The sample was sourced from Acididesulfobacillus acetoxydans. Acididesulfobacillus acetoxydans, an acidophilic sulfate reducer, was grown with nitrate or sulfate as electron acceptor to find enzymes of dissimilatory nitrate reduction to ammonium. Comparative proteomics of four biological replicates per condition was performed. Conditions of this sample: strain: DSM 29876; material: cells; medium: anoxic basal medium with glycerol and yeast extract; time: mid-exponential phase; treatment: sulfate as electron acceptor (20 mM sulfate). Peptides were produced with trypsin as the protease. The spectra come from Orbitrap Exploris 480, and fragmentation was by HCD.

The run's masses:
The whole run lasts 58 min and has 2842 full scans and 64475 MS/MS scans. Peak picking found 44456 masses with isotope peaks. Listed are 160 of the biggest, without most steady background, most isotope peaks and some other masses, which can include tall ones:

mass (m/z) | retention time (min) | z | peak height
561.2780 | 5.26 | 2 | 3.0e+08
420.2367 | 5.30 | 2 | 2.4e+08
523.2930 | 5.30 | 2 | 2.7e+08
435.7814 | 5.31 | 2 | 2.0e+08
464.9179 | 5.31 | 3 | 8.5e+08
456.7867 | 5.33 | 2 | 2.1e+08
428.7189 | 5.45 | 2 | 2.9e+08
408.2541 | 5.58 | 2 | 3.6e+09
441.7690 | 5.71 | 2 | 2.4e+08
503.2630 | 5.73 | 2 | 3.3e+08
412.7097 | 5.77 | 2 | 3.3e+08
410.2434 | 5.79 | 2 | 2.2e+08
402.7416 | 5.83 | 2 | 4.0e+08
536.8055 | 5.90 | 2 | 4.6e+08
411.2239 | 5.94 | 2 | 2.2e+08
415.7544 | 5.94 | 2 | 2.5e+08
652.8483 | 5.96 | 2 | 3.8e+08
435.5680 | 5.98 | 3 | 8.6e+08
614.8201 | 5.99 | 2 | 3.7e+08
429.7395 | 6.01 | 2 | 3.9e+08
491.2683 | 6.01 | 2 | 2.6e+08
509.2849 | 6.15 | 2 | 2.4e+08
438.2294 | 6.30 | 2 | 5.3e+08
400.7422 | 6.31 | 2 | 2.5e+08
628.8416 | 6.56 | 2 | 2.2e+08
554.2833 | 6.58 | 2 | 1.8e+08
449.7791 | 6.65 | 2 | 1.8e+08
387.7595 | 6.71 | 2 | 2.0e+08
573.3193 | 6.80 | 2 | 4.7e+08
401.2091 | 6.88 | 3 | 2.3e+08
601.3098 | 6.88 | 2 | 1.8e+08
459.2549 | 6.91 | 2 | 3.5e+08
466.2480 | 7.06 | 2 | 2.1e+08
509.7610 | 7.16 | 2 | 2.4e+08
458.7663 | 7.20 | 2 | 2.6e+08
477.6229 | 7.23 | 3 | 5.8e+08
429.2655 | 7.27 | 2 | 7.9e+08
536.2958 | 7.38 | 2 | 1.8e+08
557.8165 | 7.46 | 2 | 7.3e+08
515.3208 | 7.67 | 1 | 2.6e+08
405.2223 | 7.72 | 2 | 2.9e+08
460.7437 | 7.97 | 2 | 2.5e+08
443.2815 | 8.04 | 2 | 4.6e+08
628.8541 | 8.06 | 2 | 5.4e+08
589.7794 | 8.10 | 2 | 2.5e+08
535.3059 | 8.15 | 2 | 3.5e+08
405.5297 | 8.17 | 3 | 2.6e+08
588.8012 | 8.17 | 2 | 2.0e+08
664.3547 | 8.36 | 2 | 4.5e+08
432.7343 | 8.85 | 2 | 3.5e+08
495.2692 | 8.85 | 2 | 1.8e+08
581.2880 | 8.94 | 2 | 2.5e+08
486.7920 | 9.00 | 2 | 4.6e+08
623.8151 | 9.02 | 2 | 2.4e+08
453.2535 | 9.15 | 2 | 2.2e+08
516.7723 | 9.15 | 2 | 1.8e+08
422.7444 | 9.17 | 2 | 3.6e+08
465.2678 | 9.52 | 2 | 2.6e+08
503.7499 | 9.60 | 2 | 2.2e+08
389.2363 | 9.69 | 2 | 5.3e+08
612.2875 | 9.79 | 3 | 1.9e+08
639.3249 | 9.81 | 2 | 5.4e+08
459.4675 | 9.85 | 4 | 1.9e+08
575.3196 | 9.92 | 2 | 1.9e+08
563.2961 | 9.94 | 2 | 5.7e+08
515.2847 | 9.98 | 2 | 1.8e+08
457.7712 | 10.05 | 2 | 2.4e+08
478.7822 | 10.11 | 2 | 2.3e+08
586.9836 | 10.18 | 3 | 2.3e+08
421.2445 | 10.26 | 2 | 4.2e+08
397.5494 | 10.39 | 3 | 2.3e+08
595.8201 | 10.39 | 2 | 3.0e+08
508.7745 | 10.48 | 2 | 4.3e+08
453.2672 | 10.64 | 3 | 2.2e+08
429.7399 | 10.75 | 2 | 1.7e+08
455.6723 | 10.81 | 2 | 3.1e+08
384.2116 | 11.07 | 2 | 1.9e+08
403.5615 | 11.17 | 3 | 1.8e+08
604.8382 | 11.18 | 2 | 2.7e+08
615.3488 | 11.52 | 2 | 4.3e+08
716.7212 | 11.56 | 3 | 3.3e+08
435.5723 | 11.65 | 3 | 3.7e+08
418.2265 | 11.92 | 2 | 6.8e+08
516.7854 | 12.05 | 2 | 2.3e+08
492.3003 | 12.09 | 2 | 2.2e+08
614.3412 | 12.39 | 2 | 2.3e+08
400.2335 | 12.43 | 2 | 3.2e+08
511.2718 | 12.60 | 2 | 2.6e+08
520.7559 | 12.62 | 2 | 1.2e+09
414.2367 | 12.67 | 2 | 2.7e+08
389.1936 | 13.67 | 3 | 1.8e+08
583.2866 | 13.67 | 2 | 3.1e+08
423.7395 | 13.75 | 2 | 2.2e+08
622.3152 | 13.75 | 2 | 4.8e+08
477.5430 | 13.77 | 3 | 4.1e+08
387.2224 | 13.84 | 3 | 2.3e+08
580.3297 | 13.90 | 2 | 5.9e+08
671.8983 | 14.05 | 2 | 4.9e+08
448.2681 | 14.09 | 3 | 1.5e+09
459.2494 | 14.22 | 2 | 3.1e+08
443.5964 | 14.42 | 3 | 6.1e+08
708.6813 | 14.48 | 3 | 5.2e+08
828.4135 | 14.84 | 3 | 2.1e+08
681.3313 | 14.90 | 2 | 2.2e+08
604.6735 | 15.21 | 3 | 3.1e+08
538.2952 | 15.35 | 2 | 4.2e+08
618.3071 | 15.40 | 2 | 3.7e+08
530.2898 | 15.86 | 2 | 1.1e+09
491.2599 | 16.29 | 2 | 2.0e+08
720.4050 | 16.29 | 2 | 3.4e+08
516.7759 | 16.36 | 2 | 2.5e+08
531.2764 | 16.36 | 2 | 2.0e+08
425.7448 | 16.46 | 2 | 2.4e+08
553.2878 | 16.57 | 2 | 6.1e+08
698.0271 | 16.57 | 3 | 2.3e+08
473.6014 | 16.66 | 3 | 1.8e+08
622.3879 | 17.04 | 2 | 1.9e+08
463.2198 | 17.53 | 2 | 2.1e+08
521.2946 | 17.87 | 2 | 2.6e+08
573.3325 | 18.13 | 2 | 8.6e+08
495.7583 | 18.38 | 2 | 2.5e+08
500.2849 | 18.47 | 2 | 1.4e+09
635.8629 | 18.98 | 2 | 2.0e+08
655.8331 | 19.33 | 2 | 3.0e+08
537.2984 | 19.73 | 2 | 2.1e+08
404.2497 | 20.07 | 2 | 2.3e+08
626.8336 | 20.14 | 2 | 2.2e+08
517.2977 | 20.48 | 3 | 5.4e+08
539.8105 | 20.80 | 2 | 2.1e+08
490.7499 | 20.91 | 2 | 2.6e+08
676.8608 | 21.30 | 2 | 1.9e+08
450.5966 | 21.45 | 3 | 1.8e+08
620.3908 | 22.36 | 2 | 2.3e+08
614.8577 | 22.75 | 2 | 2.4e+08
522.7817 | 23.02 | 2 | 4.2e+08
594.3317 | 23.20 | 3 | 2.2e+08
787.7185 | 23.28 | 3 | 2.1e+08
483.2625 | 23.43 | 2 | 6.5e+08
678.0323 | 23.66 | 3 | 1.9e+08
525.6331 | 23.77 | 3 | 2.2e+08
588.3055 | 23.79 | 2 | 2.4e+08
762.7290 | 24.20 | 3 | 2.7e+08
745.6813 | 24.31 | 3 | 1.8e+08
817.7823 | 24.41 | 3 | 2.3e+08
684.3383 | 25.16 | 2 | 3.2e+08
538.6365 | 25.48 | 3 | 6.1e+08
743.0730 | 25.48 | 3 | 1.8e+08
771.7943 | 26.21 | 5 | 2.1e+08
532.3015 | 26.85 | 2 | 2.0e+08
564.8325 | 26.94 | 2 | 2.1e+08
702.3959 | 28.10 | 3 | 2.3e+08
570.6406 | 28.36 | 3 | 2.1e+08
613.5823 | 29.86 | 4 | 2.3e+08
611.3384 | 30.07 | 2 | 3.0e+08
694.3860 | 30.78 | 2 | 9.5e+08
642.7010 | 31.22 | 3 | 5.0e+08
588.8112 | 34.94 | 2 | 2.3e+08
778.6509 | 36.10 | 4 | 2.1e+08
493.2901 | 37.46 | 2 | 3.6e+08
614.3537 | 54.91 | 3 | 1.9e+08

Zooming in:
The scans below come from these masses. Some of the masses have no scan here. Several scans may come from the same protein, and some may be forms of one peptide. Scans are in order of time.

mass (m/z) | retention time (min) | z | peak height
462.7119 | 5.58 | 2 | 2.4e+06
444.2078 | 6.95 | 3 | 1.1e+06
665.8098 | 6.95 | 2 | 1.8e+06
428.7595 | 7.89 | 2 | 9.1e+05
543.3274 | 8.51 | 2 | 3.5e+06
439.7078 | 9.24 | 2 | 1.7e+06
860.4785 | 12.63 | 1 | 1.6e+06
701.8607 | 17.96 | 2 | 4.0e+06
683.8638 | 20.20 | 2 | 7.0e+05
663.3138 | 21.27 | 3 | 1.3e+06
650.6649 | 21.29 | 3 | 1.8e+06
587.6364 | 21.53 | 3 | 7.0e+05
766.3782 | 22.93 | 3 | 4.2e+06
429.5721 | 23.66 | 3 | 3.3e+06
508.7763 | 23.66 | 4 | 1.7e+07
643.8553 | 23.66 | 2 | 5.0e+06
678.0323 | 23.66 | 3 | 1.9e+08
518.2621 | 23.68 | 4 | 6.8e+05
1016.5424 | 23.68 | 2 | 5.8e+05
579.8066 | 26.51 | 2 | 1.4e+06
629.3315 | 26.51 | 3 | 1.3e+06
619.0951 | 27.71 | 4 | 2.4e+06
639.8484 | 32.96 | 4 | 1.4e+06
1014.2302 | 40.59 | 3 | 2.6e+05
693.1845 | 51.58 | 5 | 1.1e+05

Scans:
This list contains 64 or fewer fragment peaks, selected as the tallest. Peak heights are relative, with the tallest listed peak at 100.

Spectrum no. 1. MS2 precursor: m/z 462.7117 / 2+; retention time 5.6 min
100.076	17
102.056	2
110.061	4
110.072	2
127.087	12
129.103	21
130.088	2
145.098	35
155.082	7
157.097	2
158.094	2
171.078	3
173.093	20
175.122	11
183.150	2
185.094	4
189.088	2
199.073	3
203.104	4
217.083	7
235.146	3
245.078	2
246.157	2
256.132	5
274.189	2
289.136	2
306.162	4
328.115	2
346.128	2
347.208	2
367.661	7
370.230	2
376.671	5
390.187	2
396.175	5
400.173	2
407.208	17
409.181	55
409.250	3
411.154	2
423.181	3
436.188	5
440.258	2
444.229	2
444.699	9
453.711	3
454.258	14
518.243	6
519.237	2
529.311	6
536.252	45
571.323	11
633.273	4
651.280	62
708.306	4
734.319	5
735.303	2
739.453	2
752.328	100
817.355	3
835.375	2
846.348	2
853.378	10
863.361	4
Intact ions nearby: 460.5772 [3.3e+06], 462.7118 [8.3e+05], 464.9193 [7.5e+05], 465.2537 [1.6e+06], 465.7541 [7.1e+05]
Identified fragments:
175.12: y1
306.16: y2
407.21: y3
536.25: y4
651.28: y5
752.33: y6
376.67: y6++
853.38: y7
173.09: b2
158.09: y1-NH3
289.14: y2-NH3
390.19: y3-NH3
518.24: y4-H2O
633.27: y5-H2O
734.32: y6-H2O
735.30: y6-NH3
367.66: y6-H2O++
835.38: y7-H2O
155.08: b2-H2O
256.13: b3-H2O
145.10: a2
453.71: precursor-H2O++
185.09: internal TT-H2O
189.09: internal TD-CO
199.07: internal TD-H2O
203.10: internal TT
217.08: internal TD
245.08: internal DE
328.12: internal TDE-H2O
346.13: internal TDE
102.06: immonium E
First choice: ATTDETMR (0.99)
Protein: Lactate utilization protein B (DEACI_1100, A0A8S0XVQ3)

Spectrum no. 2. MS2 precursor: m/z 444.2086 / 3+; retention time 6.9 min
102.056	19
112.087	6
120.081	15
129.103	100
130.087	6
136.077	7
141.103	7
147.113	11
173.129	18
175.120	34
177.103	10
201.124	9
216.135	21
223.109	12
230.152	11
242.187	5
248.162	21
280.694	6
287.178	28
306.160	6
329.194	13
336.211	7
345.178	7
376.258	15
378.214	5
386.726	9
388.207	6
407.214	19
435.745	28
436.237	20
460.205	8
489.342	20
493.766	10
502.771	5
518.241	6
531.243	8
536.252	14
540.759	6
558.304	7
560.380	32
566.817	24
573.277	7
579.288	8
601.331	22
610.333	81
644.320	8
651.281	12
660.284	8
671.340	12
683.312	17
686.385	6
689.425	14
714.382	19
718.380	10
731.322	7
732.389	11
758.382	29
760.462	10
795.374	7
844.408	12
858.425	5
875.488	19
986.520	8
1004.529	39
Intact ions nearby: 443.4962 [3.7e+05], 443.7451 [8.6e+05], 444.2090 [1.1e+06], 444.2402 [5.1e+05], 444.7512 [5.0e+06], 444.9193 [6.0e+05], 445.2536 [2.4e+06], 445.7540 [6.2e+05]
Against scan 1, this peptide measures about 406.20 Da heavier. Shared peaks include that scan's y1, y2, y3, y4 and y5. Moved by the same mass: scan 1's b2 to 579.29 (b5 here).
Identified fragments:
175.12: y1
306.16: y2
407.21: y3
536.25: y4
651.28: y5
540.76: y9++
579.29: b5
795.37: b7
518.24: y4-H2O
223.11: a2
102.06: immonium E
112.09: immonium R-NH3
136.08: immonium Y
First choice: SYRATTDETMR (0.90)
Protein: Lactate utilization protein B (DEACI_1100, A0A8S0XVQ3)
Probably mixed in: ISKEDAEALKTK (3+), giving y1 147.11, b2 201.12, y2 248.16, y3 376.26, y4 489.34, y5 560.38, y6 689.43, y7 760.46, b8 844.41, y8 875.49, y9 1004.53

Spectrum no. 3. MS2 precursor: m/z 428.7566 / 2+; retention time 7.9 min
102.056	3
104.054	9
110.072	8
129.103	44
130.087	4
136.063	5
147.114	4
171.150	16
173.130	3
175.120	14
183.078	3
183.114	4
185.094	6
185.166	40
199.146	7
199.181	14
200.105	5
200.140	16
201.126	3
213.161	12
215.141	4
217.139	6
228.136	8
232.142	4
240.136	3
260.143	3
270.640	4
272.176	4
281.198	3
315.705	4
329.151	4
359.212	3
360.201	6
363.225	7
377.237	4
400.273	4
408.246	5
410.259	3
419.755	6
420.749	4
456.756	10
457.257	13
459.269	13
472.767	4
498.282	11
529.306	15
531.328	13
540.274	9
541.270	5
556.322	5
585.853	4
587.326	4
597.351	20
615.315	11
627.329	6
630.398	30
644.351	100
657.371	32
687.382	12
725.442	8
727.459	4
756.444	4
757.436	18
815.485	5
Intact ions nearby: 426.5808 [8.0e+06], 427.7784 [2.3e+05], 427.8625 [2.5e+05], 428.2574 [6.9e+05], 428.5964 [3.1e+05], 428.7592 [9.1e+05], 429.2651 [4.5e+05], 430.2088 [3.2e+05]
Identified fragments:
175.12: y1
232.14: y2
360.20: y3
459.27: y4
587.33: y5
644.35: y6
757.44: y7
213.16: b2
627.33: y6-NH3
185.17: a2
419.76: precursor-H2O++
First choice: VLGQVQGR (0.99)
Protein: Glycerate 3-kinase (DEACI_0356, A0A8S0X0B1)
Probably mixed in: VVTVNPAR (2+), giving b2 199.15, y4 457.26, y5 556.32, y6 657.37, y7 756.44

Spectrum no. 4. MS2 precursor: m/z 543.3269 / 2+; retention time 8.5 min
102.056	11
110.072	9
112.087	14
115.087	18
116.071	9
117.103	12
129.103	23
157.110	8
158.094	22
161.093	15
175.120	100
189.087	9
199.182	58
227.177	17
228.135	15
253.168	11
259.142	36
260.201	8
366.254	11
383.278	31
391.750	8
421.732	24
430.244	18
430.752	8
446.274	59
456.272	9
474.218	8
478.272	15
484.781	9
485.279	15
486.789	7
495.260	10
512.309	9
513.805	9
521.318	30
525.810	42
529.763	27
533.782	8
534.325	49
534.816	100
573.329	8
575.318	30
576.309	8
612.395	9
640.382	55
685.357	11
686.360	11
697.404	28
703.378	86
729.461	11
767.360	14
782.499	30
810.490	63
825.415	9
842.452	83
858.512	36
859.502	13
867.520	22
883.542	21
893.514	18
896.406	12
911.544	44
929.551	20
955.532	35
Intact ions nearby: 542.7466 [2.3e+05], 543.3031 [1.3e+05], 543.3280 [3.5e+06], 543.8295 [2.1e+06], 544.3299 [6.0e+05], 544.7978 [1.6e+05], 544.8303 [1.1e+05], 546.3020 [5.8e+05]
Identified fragments:
175.12: y1
446.27: y4
575.32: y5
703.38: y6
430.24: y7++
486.79: y8++
227.18: b2
383.28: b3
640.38: b5
697.40: b6
810.49: b7
911.54: b8
456.27: b8++
157.11: y1-H2O
158.09: y1-NH3
259.14: y2-NH3
842.45: y7-NH3
421.73: y7-NH3++
955.53: y8-NH3
478.27: y8-NH3++
366.25: b3-NH3
199.18: a2
883.54: a8
534.33: precursor-H2O++
534.82: precursor-NH3++
102.06: immonium E
112.09: immonium R-NH3
First choice: LLRQEGITR (0.99)
Protein: Dinucleotide-utilizing enzyme possibly involved in molybdopterin or thiamin biosynthesis (DEACI_2556, A0A8S0XC64)

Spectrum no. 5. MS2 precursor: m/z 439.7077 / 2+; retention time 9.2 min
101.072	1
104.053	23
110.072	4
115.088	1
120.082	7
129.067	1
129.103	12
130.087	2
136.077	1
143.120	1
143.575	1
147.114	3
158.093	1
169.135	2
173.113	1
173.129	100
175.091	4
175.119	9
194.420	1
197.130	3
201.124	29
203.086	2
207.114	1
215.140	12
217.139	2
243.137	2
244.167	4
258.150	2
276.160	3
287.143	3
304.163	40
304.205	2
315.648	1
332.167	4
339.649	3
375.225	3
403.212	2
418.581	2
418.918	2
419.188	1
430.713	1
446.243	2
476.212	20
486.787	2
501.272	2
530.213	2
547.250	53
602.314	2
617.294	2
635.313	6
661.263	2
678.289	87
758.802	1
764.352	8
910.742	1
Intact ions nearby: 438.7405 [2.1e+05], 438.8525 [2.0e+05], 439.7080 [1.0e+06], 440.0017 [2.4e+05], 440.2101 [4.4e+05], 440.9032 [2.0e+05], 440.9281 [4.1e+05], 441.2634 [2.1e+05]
Identified fragments:
175.12: y1
304.16: y2
419.19: y3
476.21: y4
547.25: y5
678.29: y6
339.65: y6++
201.12: b2
332.17: b3
158.09: y1-NH3
661.26: y6-NH3
173.13: a2
101.07: internal AG-CO
129.07: internal AG
175.09: internal MA-CO
203.09: internal MA
104.05: immonium M
First choice: SLMAGDER (0.99)
Protein: Lactate utilization protein B (DEACI_1100, A0A8S0XVQ3)

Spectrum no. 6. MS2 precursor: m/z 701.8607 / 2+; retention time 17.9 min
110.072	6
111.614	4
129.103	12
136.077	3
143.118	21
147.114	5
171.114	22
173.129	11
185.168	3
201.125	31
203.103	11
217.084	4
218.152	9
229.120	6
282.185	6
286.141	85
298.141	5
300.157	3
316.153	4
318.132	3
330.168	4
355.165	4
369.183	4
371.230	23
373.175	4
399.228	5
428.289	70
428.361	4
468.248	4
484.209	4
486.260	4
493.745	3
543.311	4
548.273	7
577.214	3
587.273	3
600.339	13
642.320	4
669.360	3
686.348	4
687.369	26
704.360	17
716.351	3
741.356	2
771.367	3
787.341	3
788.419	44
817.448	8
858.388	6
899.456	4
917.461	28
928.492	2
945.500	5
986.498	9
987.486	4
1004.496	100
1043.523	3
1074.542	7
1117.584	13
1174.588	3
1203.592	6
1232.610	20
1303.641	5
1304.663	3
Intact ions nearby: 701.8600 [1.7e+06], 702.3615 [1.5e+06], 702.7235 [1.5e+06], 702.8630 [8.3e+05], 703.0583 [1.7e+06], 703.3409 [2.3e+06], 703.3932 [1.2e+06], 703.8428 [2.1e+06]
Identified fragments:
147.11: y1
218.15: y2
428.29: y4
543.31: y5
600.34: y6
687.37: y7
788.42: y8
917.46: y9
1004.50: y10
1117.58: y11
1232.61: y12
1303.64: y13
171.11: b2
286.14: b3
399.23: b4
486.26: b5
716.35: b7
129.10: y1-H2O
201.13: y2-NH3
669.36: y7-H2O
899.46: y9-H2O
986.50: y10-H2O
493.75: y10-H2O++
468.25: b5-H2O
143.12: a2
371.23: a4
217.08: internal SE
229.12: internal DI
282.19: internal PLA
298.14: internal DIS-H2O
300.16: internal ADI
316.15: internal DIS
318.13: internal SET
First choice: VADISETSGDPLAK (0.99)
Protein: Dinucleotide-utilizing enzyme possibly involved in molybdopterin or thiamin biosynthesis (DEACI_2556, A0A8S0XC64)
Probably mixed in: SIEEQIGVSENAK (2+), giving b3 330.17, y5 548.27, b5 587.27, y7 704.36, y8 817.45, y9 945.50, y10 1074.54, y11 1203.59

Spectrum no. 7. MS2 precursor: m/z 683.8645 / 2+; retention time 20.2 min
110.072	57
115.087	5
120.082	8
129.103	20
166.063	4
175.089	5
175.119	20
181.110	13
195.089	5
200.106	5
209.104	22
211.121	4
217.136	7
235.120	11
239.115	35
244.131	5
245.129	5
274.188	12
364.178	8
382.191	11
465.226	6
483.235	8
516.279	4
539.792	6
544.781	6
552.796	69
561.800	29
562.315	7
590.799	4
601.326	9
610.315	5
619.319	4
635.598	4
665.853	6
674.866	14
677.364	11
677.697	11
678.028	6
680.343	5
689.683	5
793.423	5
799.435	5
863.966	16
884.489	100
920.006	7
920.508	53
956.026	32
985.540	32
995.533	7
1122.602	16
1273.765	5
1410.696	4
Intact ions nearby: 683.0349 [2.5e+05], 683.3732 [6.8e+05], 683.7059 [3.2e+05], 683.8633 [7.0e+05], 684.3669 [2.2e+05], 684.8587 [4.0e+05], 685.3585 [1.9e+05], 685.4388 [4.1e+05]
Identified fragments:
175.12: y1
274.19: y2
884.49: y8
985.54: y9
1122.60: y10
561.80: y10++
245.13: b2
382.19: b3
483.24: b4
552.80: y10-H2O++
601.33: y11-H2O++
364.18: b3-H2O
465.23: b4-H2O
217.14: a2
674.87: precursor-H2O++
211.12: internal HT-CO
235.12: internal PH
239.12: internal HT
110.07: immonium H
120.08: immonium F
First choice: FPHTPELAAEVR (0.99)
Protein: Lactate utilization protein B (DEACI_1100, A0A8S0XVQ3)

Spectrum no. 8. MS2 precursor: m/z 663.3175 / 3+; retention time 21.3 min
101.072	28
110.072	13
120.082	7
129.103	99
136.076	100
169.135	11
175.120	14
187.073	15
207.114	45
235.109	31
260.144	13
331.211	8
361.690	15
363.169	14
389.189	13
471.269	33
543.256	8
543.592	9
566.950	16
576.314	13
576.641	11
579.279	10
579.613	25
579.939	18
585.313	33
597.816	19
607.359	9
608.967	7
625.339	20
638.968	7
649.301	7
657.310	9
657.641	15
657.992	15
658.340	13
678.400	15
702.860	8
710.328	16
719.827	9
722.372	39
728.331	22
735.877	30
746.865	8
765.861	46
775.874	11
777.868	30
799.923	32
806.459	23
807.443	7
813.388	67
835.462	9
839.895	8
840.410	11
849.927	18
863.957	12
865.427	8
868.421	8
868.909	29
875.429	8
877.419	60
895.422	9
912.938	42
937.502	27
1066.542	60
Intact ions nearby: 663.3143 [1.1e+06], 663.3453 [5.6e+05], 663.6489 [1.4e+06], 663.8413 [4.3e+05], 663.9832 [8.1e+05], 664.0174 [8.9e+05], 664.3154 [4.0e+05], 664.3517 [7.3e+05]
Identified fragments: no ion series assigned
First choice: no confident match

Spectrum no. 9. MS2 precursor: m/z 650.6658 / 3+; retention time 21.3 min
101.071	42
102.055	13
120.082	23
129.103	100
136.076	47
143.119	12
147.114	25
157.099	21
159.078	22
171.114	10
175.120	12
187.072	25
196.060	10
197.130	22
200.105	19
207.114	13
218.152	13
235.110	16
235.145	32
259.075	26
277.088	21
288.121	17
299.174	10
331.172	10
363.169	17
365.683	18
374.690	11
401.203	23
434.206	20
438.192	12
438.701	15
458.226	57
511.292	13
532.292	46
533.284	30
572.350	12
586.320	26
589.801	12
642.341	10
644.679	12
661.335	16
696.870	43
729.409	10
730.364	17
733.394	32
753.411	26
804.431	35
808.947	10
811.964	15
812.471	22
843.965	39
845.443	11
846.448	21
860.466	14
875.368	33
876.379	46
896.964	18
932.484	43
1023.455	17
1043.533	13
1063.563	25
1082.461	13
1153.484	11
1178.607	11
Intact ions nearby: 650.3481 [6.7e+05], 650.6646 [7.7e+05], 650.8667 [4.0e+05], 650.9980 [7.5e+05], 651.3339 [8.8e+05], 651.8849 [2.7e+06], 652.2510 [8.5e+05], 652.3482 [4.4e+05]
Identified fragments:
458.23: y5
586.32: y6
733.39: y7
804.43: y8
932.48: y10
235.11: b2
363.17: b3
434.21: b4
661.34: b6
187.07: y2-H2O
730.36: b7-H2O
207.11: a2
200.11: internal GAA
299.17: internal QAV
101.07: immonium Q
102.06: immonium E
120.08: immonium F
136.08: immonium Y
First choice: YAQAVQSAAQGAAFKPVGEG (0.90)
Protein: Dihydroxy-acid dehydratase (ilvD, A0A8S0VX72)

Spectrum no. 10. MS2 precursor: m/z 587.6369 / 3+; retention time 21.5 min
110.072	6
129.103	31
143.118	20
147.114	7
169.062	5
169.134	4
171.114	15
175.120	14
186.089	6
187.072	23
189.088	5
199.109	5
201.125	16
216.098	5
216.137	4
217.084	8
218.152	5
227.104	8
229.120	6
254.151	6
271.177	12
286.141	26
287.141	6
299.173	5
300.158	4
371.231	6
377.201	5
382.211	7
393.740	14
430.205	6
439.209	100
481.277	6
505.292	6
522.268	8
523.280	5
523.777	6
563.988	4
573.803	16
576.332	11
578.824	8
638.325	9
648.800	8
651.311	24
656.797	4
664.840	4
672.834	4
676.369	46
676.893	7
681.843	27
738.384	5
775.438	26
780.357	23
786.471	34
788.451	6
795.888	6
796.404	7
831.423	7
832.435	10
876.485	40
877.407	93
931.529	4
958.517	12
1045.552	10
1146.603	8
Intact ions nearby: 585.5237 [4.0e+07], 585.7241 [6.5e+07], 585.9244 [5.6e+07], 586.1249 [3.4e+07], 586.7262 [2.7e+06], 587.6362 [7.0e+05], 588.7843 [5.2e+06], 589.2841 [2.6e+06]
Compared with scan 6, this peptide measures about 358.18 Da heavier. Shared peaks include scan 6's b2 and b3. Moved by the same mass: scan 6's y1 to 505.29 (y4 here), y2 to 576.33 (y5 here), y4 to 786.47 (y7 here), y6 to 958.52 (y9 here), y7 to 1045.55 (y10 here).
Identified fragments:
175.12: y1
377.20: y3
505.29: y4
576.33: y5
786.47: y7
393.74: y7++
958.52: y9
1045.55: y10
523.28: y10++
1146.60: y11
573.80: y11++
638.33: y12++
681.84: y13++
738.38: y14++
831.42: y16++
171.11: b2
286.14: b3
672.83: y13-H2O++
143.12: a2
271.18: internal AKA
300.16: internal ADI
523.78: y10++ isotope
First choice: VADISETSGDPLAKAMR (0.99)
Protein: Dinucleotide-utilizing enzyme possibly involved in molybdopterin or thiamin biosynthesis (DEACI_2556, A0A8S0XC64)
Probably mixed in: AGGLTVSEALTR (2+), giving b3 186.09, b4 299.17, y6 676.37, y7 775.44, y8 876.49

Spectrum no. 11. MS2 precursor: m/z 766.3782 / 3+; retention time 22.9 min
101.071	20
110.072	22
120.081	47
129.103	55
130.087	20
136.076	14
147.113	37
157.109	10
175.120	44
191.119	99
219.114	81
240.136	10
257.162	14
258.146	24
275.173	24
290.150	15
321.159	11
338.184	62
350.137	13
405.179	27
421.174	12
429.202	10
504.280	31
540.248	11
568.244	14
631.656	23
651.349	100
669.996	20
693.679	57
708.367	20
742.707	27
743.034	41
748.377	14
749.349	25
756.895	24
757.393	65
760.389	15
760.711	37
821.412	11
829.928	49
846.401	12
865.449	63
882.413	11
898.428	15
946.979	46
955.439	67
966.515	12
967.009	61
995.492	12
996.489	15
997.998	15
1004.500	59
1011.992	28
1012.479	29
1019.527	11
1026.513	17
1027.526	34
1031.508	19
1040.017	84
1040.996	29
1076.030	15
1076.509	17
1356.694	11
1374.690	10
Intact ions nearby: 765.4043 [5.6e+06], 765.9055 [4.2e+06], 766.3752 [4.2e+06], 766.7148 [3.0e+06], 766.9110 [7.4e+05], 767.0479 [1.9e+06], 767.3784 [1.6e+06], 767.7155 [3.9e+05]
Identified fragments:
147.11: y1
275.17: y2
708.37: y12++
829.93: y14++
865.45: y15++
946.98: y16++
1004.50: y17++
670.00: y17+++
1040.02: y18++
693.68: y18+++
742.71: y19+++
219.11: b2
290.15: b3
405.18: b4
568.24: b5
882.41: b8
995.49: b9
898.43: b16++
955.44: b17++
1011.99: b18++
1076.03: b19++
129.10: y1-H2O
130.09: y1-NH3
257.16: y2-H2O
258.15: y2-NH3
821.41: y14-NH3++
1031.51: y18-NH3++
749.35: b7-H2O
191.12: a2
540.25: a5
760.39: precursor-H2O+++
760.71: precursor-NH3+++
350.14: internal ADY
421.17: internal ADYA
101.07: immonium Q
120.08: immonium F
136.08: immonium Y
First choice: AFADYAKDLNQASRDENIQK (0.99)
Protein: Lactate utilization protein B (DEACI_1100, A0A8S0XVQ3)

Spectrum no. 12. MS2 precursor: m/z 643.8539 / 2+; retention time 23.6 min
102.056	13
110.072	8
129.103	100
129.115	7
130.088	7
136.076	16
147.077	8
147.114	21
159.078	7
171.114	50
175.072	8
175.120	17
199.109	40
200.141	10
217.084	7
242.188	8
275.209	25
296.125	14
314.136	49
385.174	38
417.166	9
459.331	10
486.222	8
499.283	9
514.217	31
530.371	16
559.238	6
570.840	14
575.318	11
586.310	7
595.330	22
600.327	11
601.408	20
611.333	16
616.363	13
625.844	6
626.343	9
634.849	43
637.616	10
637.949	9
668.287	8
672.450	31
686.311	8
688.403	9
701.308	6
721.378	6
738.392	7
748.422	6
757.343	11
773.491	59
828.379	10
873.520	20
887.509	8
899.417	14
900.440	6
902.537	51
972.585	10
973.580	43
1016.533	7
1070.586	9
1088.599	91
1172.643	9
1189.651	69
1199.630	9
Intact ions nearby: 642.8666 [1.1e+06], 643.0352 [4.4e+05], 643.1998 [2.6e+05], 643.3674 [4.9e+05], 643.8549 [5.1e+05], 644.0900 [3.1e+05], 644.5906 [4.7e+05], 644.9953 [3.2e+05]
Identified fragments:
147.11: y1
275.21: y2
459.33: y4
530.37: y5
601.41: y6
672.45: y7
773.49: y8
902.54: y9
973.58: y10
1088.60: y11
1189.65: y12
595.33: y12++
199.11: b2
314.14: b3
385.17: b4
514.22: b5
686.31: b7
757.34: b8
828.38: b9
899.42: b10
129.10: y1-H2O
130.09: y1-NH3
1070.59: y11-H2O
296.13: b3-H2O
668.29: b7-H2O
171.11: a2
486.22: a5
634.85: precursor-H2O++
217.08: internal TD
242.19: internal LK
417.17: internal TDAE
102.06: immonium E
First choice: PTDAETAAAALKK (0.99)
Protein: Small ribosomal subunit protein bS20 (rpsT, A0A8S0W616)

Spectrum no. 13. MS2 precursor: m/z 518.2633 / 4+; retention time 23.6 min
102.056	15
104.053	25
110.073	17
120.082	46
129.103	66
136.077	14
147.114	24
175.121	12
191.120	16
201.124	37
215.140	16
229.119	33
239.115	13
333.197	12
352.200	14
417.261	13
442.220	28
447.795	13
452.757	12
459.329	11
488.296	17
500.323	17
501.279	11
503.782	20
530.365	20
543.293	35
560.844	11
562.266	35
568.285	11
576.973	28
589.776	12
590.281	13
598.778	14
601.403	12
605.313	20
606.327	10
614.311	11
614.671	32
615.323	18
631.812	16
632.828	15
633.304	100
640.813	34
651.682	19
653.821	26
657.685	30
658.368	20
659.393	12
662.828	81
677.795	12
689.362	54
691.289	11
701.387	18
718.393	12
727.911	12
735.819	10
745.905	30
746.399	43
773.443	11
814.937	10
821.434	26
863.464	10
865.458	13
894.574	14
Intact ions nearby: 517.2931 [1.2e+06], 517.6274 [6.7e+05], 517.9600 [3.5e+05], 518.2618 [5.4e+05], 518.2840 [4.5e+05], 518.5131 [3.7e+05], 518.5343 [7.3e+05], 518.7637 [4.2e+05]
Identified fragments:
147.11: y1
459.33: y4
530.37: y5
601.40: y6
662.83: y13++
442.22: y13+++
562.27: b4
633.30: b5
129.10: y1-H2O
653.82: y13-H2O++
691.29: b12-NH3++
102.06: immonium E
120.08: immonium F
First choice: RFEEALPTDAETAAAALKK and a calcium ion in place of two protons (+37.947 Da), position not fixed by the fragments (0.40)
Protein: Small ribosomal subunit protein bS20 (rpsT, A0A8S0W616), if the peptide is right

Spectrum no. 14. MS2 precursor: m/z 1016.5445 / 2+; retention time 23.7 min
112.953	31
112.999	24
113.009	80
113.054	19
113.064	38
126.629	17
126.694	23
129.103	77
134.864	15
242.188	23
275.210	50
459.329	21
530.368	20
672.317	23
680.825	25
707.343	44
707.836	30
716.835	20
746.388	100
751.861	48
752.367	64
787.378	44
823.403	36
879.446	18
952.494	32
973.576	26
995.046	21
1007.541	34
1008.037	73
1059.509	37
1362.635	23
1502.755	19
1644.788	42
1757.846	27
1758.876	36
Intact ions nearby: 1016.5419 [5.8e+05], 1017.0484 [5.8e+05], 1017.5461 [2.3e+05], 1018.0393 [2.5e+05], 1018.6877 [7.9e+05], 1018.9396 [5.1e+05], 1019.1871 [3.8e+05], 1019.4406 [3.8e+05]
Against scan 12, the neutral mass is about 745.38 Da heavier. The two peak together, so the shorter may have broken off the longer in the ion source. The peaks in common include that scan's y2, y4, y5 and y10. Moved by the same mass: that scan's b3 to 1059.51 (b9 here), b10 to 1644.79 (b16 here).
Identified fragments:
275.21: y2
459.33: y4
530.37: y5
973.58: y10
746.39: b6
1059.51: b9
680.83: b12++
751.86: b14++
787.38: b15++
1644.79: b16
1757.85: b17
879.45: b17++
129.10: y1-H2O
672.32: b12-NH3++
707.34: b13-H2O++
707.84: b13-NH3++
1007.54: precursor-H2O++
1008.04: precursor-NH3++
242.19: internal LK
752.37: b14++ isotope
First choice: RFEEALPTDAETAAAALKK (0.90)
Protein: Small ribosomal subunit protein bS20 (rpsT, A0A8S0W616)

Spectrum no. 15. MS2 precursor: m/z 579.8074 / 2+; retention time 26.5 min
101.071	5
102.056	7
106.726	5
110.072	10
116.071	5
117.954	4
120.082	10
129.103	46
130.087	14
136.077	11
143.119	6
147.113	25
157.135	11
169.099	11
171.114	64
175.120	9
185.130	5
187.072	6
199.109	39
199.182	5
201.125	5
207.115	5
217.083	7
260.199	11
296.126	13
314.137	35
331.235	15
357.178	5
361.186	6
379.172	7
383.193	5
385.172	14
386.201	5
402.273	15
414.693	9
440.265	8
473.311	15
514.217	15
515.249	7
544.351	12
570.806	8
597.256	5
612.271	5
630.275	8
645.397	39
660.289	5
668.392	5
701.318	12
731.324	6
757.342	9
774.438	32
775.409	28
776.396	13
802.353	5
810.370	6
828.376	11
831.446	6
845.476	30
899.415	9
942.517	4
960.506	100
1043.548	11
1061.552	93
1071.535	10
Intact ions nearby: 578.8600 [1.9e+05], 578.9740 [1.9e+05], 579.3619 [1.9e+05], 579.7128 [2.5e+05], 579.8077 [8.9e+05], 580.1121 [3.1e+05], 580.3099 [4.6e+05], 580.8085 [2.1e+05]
Compared with scan 12, the neutral mass is about 128.09 Da lighter. The peaks in common include scan 12's b2, b3, b4, b5, b8, b9, b10 and y1. Moved by the same mass: scan 12's y4 to 331.24 (y3 here), y5 to 402.27 (y4 here), y6 to 473.31 (y5 here), y7 to 544.35 (y6 here), y8 to 645.40 (y7 here).
Identified fragments:
147.11: y1
260.20: y2
331.24: y3
402.27: y4
473.31: y5
544.35: y6
645.40: y7
774.44: y8
845.48: y9
960.51: y10
1061.55: y11
199.11: b2
314.14: b3
385.17: b4
514.22: b5
757.34: b8
828.38: b9
899.42: b10
129.10: y1-H2O
130.09: y1-NH3
1043.55: y11-H2O
296.13: b3-H2O
597.26: b6-H2O
810.37: b9-H2O
171.11: a2
357.18: a4
570.81: precursor-H2O++
157.14: internal AL-CO
185.13: internal AL
187.07: internal DA
217.08: internal TD
102.06: immonium E
First choice: PTDAETAAAALK (0.99)
Protein: Small ribosomal subunit protein bS20 (rpsT, A0A8S0W616)

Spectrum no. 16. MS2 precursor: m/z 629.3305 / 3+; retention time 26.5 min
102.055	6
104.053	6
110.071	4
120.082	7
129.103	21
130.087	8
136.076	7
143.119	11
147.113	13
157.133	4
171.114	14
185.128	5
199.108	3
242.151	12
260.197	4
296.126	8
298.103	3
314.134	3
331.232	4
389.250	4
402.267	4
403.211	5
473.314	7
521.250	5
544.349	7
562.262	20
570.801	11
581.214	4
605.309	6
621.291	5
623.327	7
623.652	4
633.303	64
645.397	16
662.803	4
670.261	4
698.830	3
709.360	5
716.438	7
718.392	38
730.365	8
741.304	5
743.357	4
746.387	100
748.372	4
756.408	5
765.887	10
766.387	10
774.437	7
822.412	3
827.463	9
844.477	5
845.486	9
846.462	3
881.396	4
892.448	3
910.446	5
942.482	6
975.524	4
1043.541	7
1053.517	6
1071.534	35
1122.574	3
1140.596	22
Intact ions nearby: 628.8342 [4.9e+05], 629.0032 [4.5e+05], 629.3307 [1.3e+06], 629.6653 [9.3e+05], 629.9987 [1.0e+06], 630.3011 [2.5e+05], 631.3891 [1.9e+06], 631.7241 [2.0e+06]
Compared with scan 15, this peptide measures about 727.37 Da heavier. The two peak together, so the shorter may have broken off the longer in the ion source. Recurring here: that scan's y2, y3, y4, y5, y6, y7, y8 and y9.
Identified fragments:
147.11: y1
260.20: y2
331.23: y3
402.27: y4
473.31: y5
544.35: y6
645.40: y7
774.44: y8
845.49: y9
942.48: y10
1043.54: y11
1140.60: y12
570.80: y12++
562.26: b4
633.30: b5
746.39: b6
521.25: b9++
621.29: b11++
129.10: y1-H2O
130.09: y1-NH3
827.46: y9-H2O
1122.57: y12-H2O
698.83: b13-NH3++
605.31: a5
718.39: a6
623.33: precursor-H2O+++
623.65: precursor-NH3+++
157.13: internal AL-CO
171.11: internal PT-CO
185.13: internal AL
199.11: internal PT
296.13: internal PTD(-h2o)
298.10: internal D(-h2o)AE
102.06: immonium E
120.08: immonium F
First choice: RFEEALPTD(-h2o)AETAAAALK (0.60); alternatively RFEEALPT(-h2o)DAETAAAALK (0.25)
Protein: Small ribosomal subunit protein bS20 (rpsT, A0A8S0W616)

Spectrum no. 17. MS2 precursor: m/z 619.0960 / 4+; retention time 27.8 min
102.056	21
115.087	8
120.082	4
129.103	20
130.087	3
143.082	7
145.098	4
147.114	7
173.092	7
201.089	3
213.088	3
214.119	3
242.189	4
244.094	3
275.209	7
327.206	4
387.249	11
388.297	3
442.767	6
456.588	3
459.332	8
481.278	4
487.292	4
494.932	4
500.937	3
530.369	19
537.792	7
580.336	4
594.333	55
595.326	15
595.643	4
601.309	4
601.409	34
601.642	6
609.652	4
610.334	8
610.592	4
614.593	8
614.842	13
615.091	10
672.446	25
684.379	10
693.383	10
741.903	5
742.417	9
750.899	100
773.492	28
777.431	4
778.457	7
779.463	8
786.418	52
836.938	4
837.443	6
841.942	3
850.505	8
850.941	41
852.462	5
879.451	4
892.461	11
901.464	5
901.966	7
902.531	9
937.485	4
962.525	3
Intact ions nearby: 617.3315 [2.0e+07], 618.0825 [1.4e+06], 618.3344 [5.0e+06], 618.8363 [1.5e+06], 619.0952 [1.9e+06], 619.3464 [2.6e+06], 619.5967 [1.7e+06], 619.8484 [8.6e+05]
Relative to scan 14, the neutral mass is about 441.28 Da heavier. Shared peaks include scan 14's y2, y4 and y5. Shifted by that mass, divided by the ion's charge: scan 14's b12++ to 901.46 (b16++ here).
Identified fragments:
147.11: y1
275.21: y2
388.30: y3
459.33: y4
530.37: y5
601.41: y6
672.45: y7
773.49: y8
387.25: y8++
902.53: y9
487.29: y10++
595.33: y12++
173.09: b2
537.79: b9++
594.33: b10++
693.38: b12++
750.90: b13++
500.94: b13+++
786.42: b14++
850.94: b15++
901.46: b16++
601.31: b16+++
129.10: y1-H2O
130.09: y1-NH3
442.77: y9-H2O++
684.38: b12-H2O++
741.90: b13-H2O++
841.94: b15-H2O++
892.46: b16-H2O++
145.10: a2
614.59: precursor-H2O++++
614.84: precursor-NH3++++
115.09: internal AA-CO
143.08: internal AA
201.09: internal EA
214.12: internal AAA
242.19: internal LK
327.21: internal AAAL
102.06: immonium E
120.08: immonium F
601.64: b16+++ isotope
615.09: precursor-NH3++++ isotope
901.97: b16++ isotope
First choice: TAIRRFEEALPTDAETAAAALKK (0.99)
Protein: Small ribosomal subunit protein bS20 (rpsT, A0A8S0W616)

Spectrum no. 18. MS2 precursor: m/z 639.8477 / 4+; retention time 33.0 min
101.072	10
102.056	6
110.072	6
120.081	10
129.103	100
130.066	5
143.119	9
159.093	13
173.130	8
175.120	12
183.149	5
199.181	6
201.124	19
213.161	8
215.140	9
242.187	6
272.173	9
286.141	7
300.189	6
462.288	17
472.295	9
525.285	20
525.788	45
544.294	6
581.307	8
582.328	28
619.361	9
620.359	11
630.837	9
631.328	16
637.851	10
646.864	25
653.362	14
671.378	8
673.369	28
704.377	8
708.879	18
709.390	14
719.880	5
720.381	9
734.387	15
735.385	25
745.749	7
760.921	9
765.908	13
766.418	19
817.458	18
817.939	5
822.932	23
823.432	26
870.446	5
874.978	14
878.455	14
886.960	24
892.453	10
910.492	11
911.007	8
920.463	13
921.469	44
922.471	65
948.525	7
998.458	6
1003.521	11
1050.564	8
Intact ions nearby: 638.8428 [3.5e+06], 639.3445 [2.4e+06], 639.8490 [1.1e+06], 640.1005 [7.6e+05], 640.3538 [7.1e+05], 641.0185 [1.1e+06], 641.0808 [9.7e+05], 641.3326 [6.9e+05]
Identified fragments:
175.12: y1
581.31: y10++
637.85: y11++
673.37: y12++
765.91: y14++
822.93: y15++
886.96: y16++
671.38: b6
878.46: y16-NH3++
582.33: b5-H2O
653.36: b6-H2O
102.06: a1
215.14: a2
101.07: immonium Q
823.43: y15++ isotope
First choice: EIKTQAIQNNAALLREAMASVER (0.90)
Protein: Lactate utilization protein B (DEACI_1100, A0A8S0XVQ3)

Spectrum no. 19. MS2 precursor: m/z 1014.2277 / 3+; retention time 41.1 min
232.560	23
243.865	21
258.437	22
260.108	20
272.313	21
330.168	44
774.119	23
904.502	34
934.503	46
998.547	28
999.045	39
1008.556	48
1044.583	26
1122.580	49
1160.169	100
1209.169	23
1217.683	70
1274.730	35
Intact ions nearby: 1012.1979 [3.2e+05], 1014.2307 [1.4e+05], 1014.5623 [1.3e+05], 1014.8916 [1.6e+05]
Identified fragments: no ion series assigned
First choice: unassigned

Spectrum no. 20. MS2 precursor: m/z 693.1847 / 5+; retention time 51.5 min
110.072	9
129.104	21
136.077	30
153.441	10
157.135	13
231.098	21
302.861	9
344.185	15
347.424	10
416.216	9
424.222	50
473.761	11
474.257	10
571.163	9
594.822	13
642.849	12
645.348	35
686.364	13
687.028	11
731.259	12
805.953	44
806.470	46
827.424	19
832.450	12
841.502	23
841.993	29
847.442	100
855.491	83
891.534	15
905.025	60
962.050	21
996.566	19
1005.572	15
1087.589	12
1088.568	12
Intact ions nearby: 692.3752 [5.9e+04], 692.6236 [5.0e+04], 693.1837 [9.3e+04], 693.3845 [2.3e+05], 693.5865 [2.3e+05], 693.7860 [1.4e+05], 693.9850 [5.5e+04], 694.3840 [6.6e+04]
Identified fragments:
847.44: y7
424.22: y7++
473.76: y8++
594.82: y10++
645.35: y11++
827.42: y14++
805.95: b15++
855.49: b16++
905.03: b17++
962.05: b18++
1005.57: b19++
996.57: b19-H2O++
157.14: a2
231.10: internal TE
344.19: internal LTE
110.07: immonium H
136.08: immonium Y
First choice: ALGLTEREIARPFVGVVNSYTELVPGHMHLR (0.90)
Protein: Dihydroxy-acid dehydratase (ilvD, A0A8S0VX72)

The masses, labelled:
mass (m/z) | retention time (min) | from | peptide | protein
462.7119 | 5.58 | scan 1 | ATTDETMR | Lactate utilization protein B (A0A8S0XVQ3)
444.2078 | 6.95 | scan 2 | SYRATTDETMR | Lactate utilization protein B (A0A8S0XVQ3)
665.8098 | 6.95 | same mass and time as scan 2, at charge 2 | SYRATTDETMR | Lactate utilization protein B (A0A8S0XVQ3)
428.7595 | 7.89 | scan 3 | VLGQVQGR | Glycerate 3-kinase (A0A8S0X0B1)
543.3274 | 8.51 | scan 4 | LLRQEGITR | Dinucleotide-utilizing enzyme possibly involved in molybdopterin or thiamin biosynthesis (A0A8S0XC64)
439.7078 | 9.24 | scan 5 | SLMAGDER | Lactate utilization protein B (A0A8S0XVQ3)
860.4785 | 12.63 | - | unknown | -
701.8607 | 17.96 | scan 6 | VADISETSGDPLAK | Dinucleotide-utilizing enzyme possibly involved in molybdopterin or thiamin biosynthesis (A0A8S0XC64)
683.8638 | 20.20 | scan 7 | FPHTPELAAEVR | Lactate utilization protein B (A0A8S0XVQ3)
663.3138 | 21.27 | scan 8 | unknown | -
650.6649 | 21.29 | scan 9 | YAQAVQSAAQGAAFKPVGEG | ilvD
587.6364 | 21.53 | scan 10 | VADISETSGDPLAKAMR | Dinucleotide-utilizing enzyme possibly involved in molybdopterin or thiamin biosynthesis (A0A8S0XC64)
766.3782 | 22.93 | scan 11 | AFADYAKDLNQASRDENIQK | Lactate utilization protein B (A0A8S0XVQ3)
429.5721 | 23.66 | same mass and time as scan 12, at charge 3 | PTDAETAAAALKK | rpsT
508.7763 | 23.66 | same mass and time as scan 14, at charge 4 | RFEEALPTDAETAAAALKK | rpsT
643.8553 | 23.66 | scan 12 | PTDAETAAAALKK | rpsT
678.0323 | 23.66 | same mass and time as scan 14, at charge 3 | RFEEALPTDAETAAAALKK | rpsT
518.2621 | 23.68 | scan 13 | RFEEALPTDAETAAAALKK, carrying a calcium ion in place of two protons (+37.947 Da) at an undetermined site (only a guess) | rpsT, if the peptide is right
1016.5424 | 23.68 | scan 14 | RFEEALPTDAETAAAALKK | rpsT
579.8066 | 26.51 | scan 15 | PTDAETAAAALK | rpsT
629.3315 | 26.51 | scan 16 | RFEEALPTD(-h2o)AETAAAALK (site uncertain) | rpsT
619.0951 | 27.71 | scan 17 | TAIRRFEEALPTDAETAAAALKK | rpsT
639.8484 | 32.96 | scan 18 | EIKTQAIQNNAALLREAMASVER | Lactate utilization protein B (A0A8S0XVQ3)
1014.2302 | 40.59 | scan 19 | unknown | -
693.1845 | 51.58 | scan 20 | ALGLTEREIARPFVGVVNSYTELVPGHMHLR | ilvD

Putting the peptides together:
- Scans 1, 2, 5, 7, 11 and 18: 6 peptides of Lactate utilization protein B (DEACI_1100, A0A8S0XVQ3). These scans cover residues 8-27, 35-45, 47-81 and 306-313 of its 424 residues.
- Scans 4, 6 and 10: 3 peptides of Dinucleotide-utilizing enzyme possibly involved in molybdopterin or thiamin biosynthesis (DEACI_2556, A0A8S0XC64). These scans cover residues 158-174 and 176-184 of its 250 residues.
- Scans 9 and 20: 2 peptides of Dihydroxy-acid dehydratase (ilvD, A0A8S0VX72). These scans cover residues 32-62 and 548-567 of its 567 residues.
- Scans 12, 14, 15, 16 and 17: 5 peptides of Small ribosomal subunit protein bS20 (rpsT, A0A8S0W616). These scans cover residues 30-52 of its 90 residues. Scan 13 may belong here too.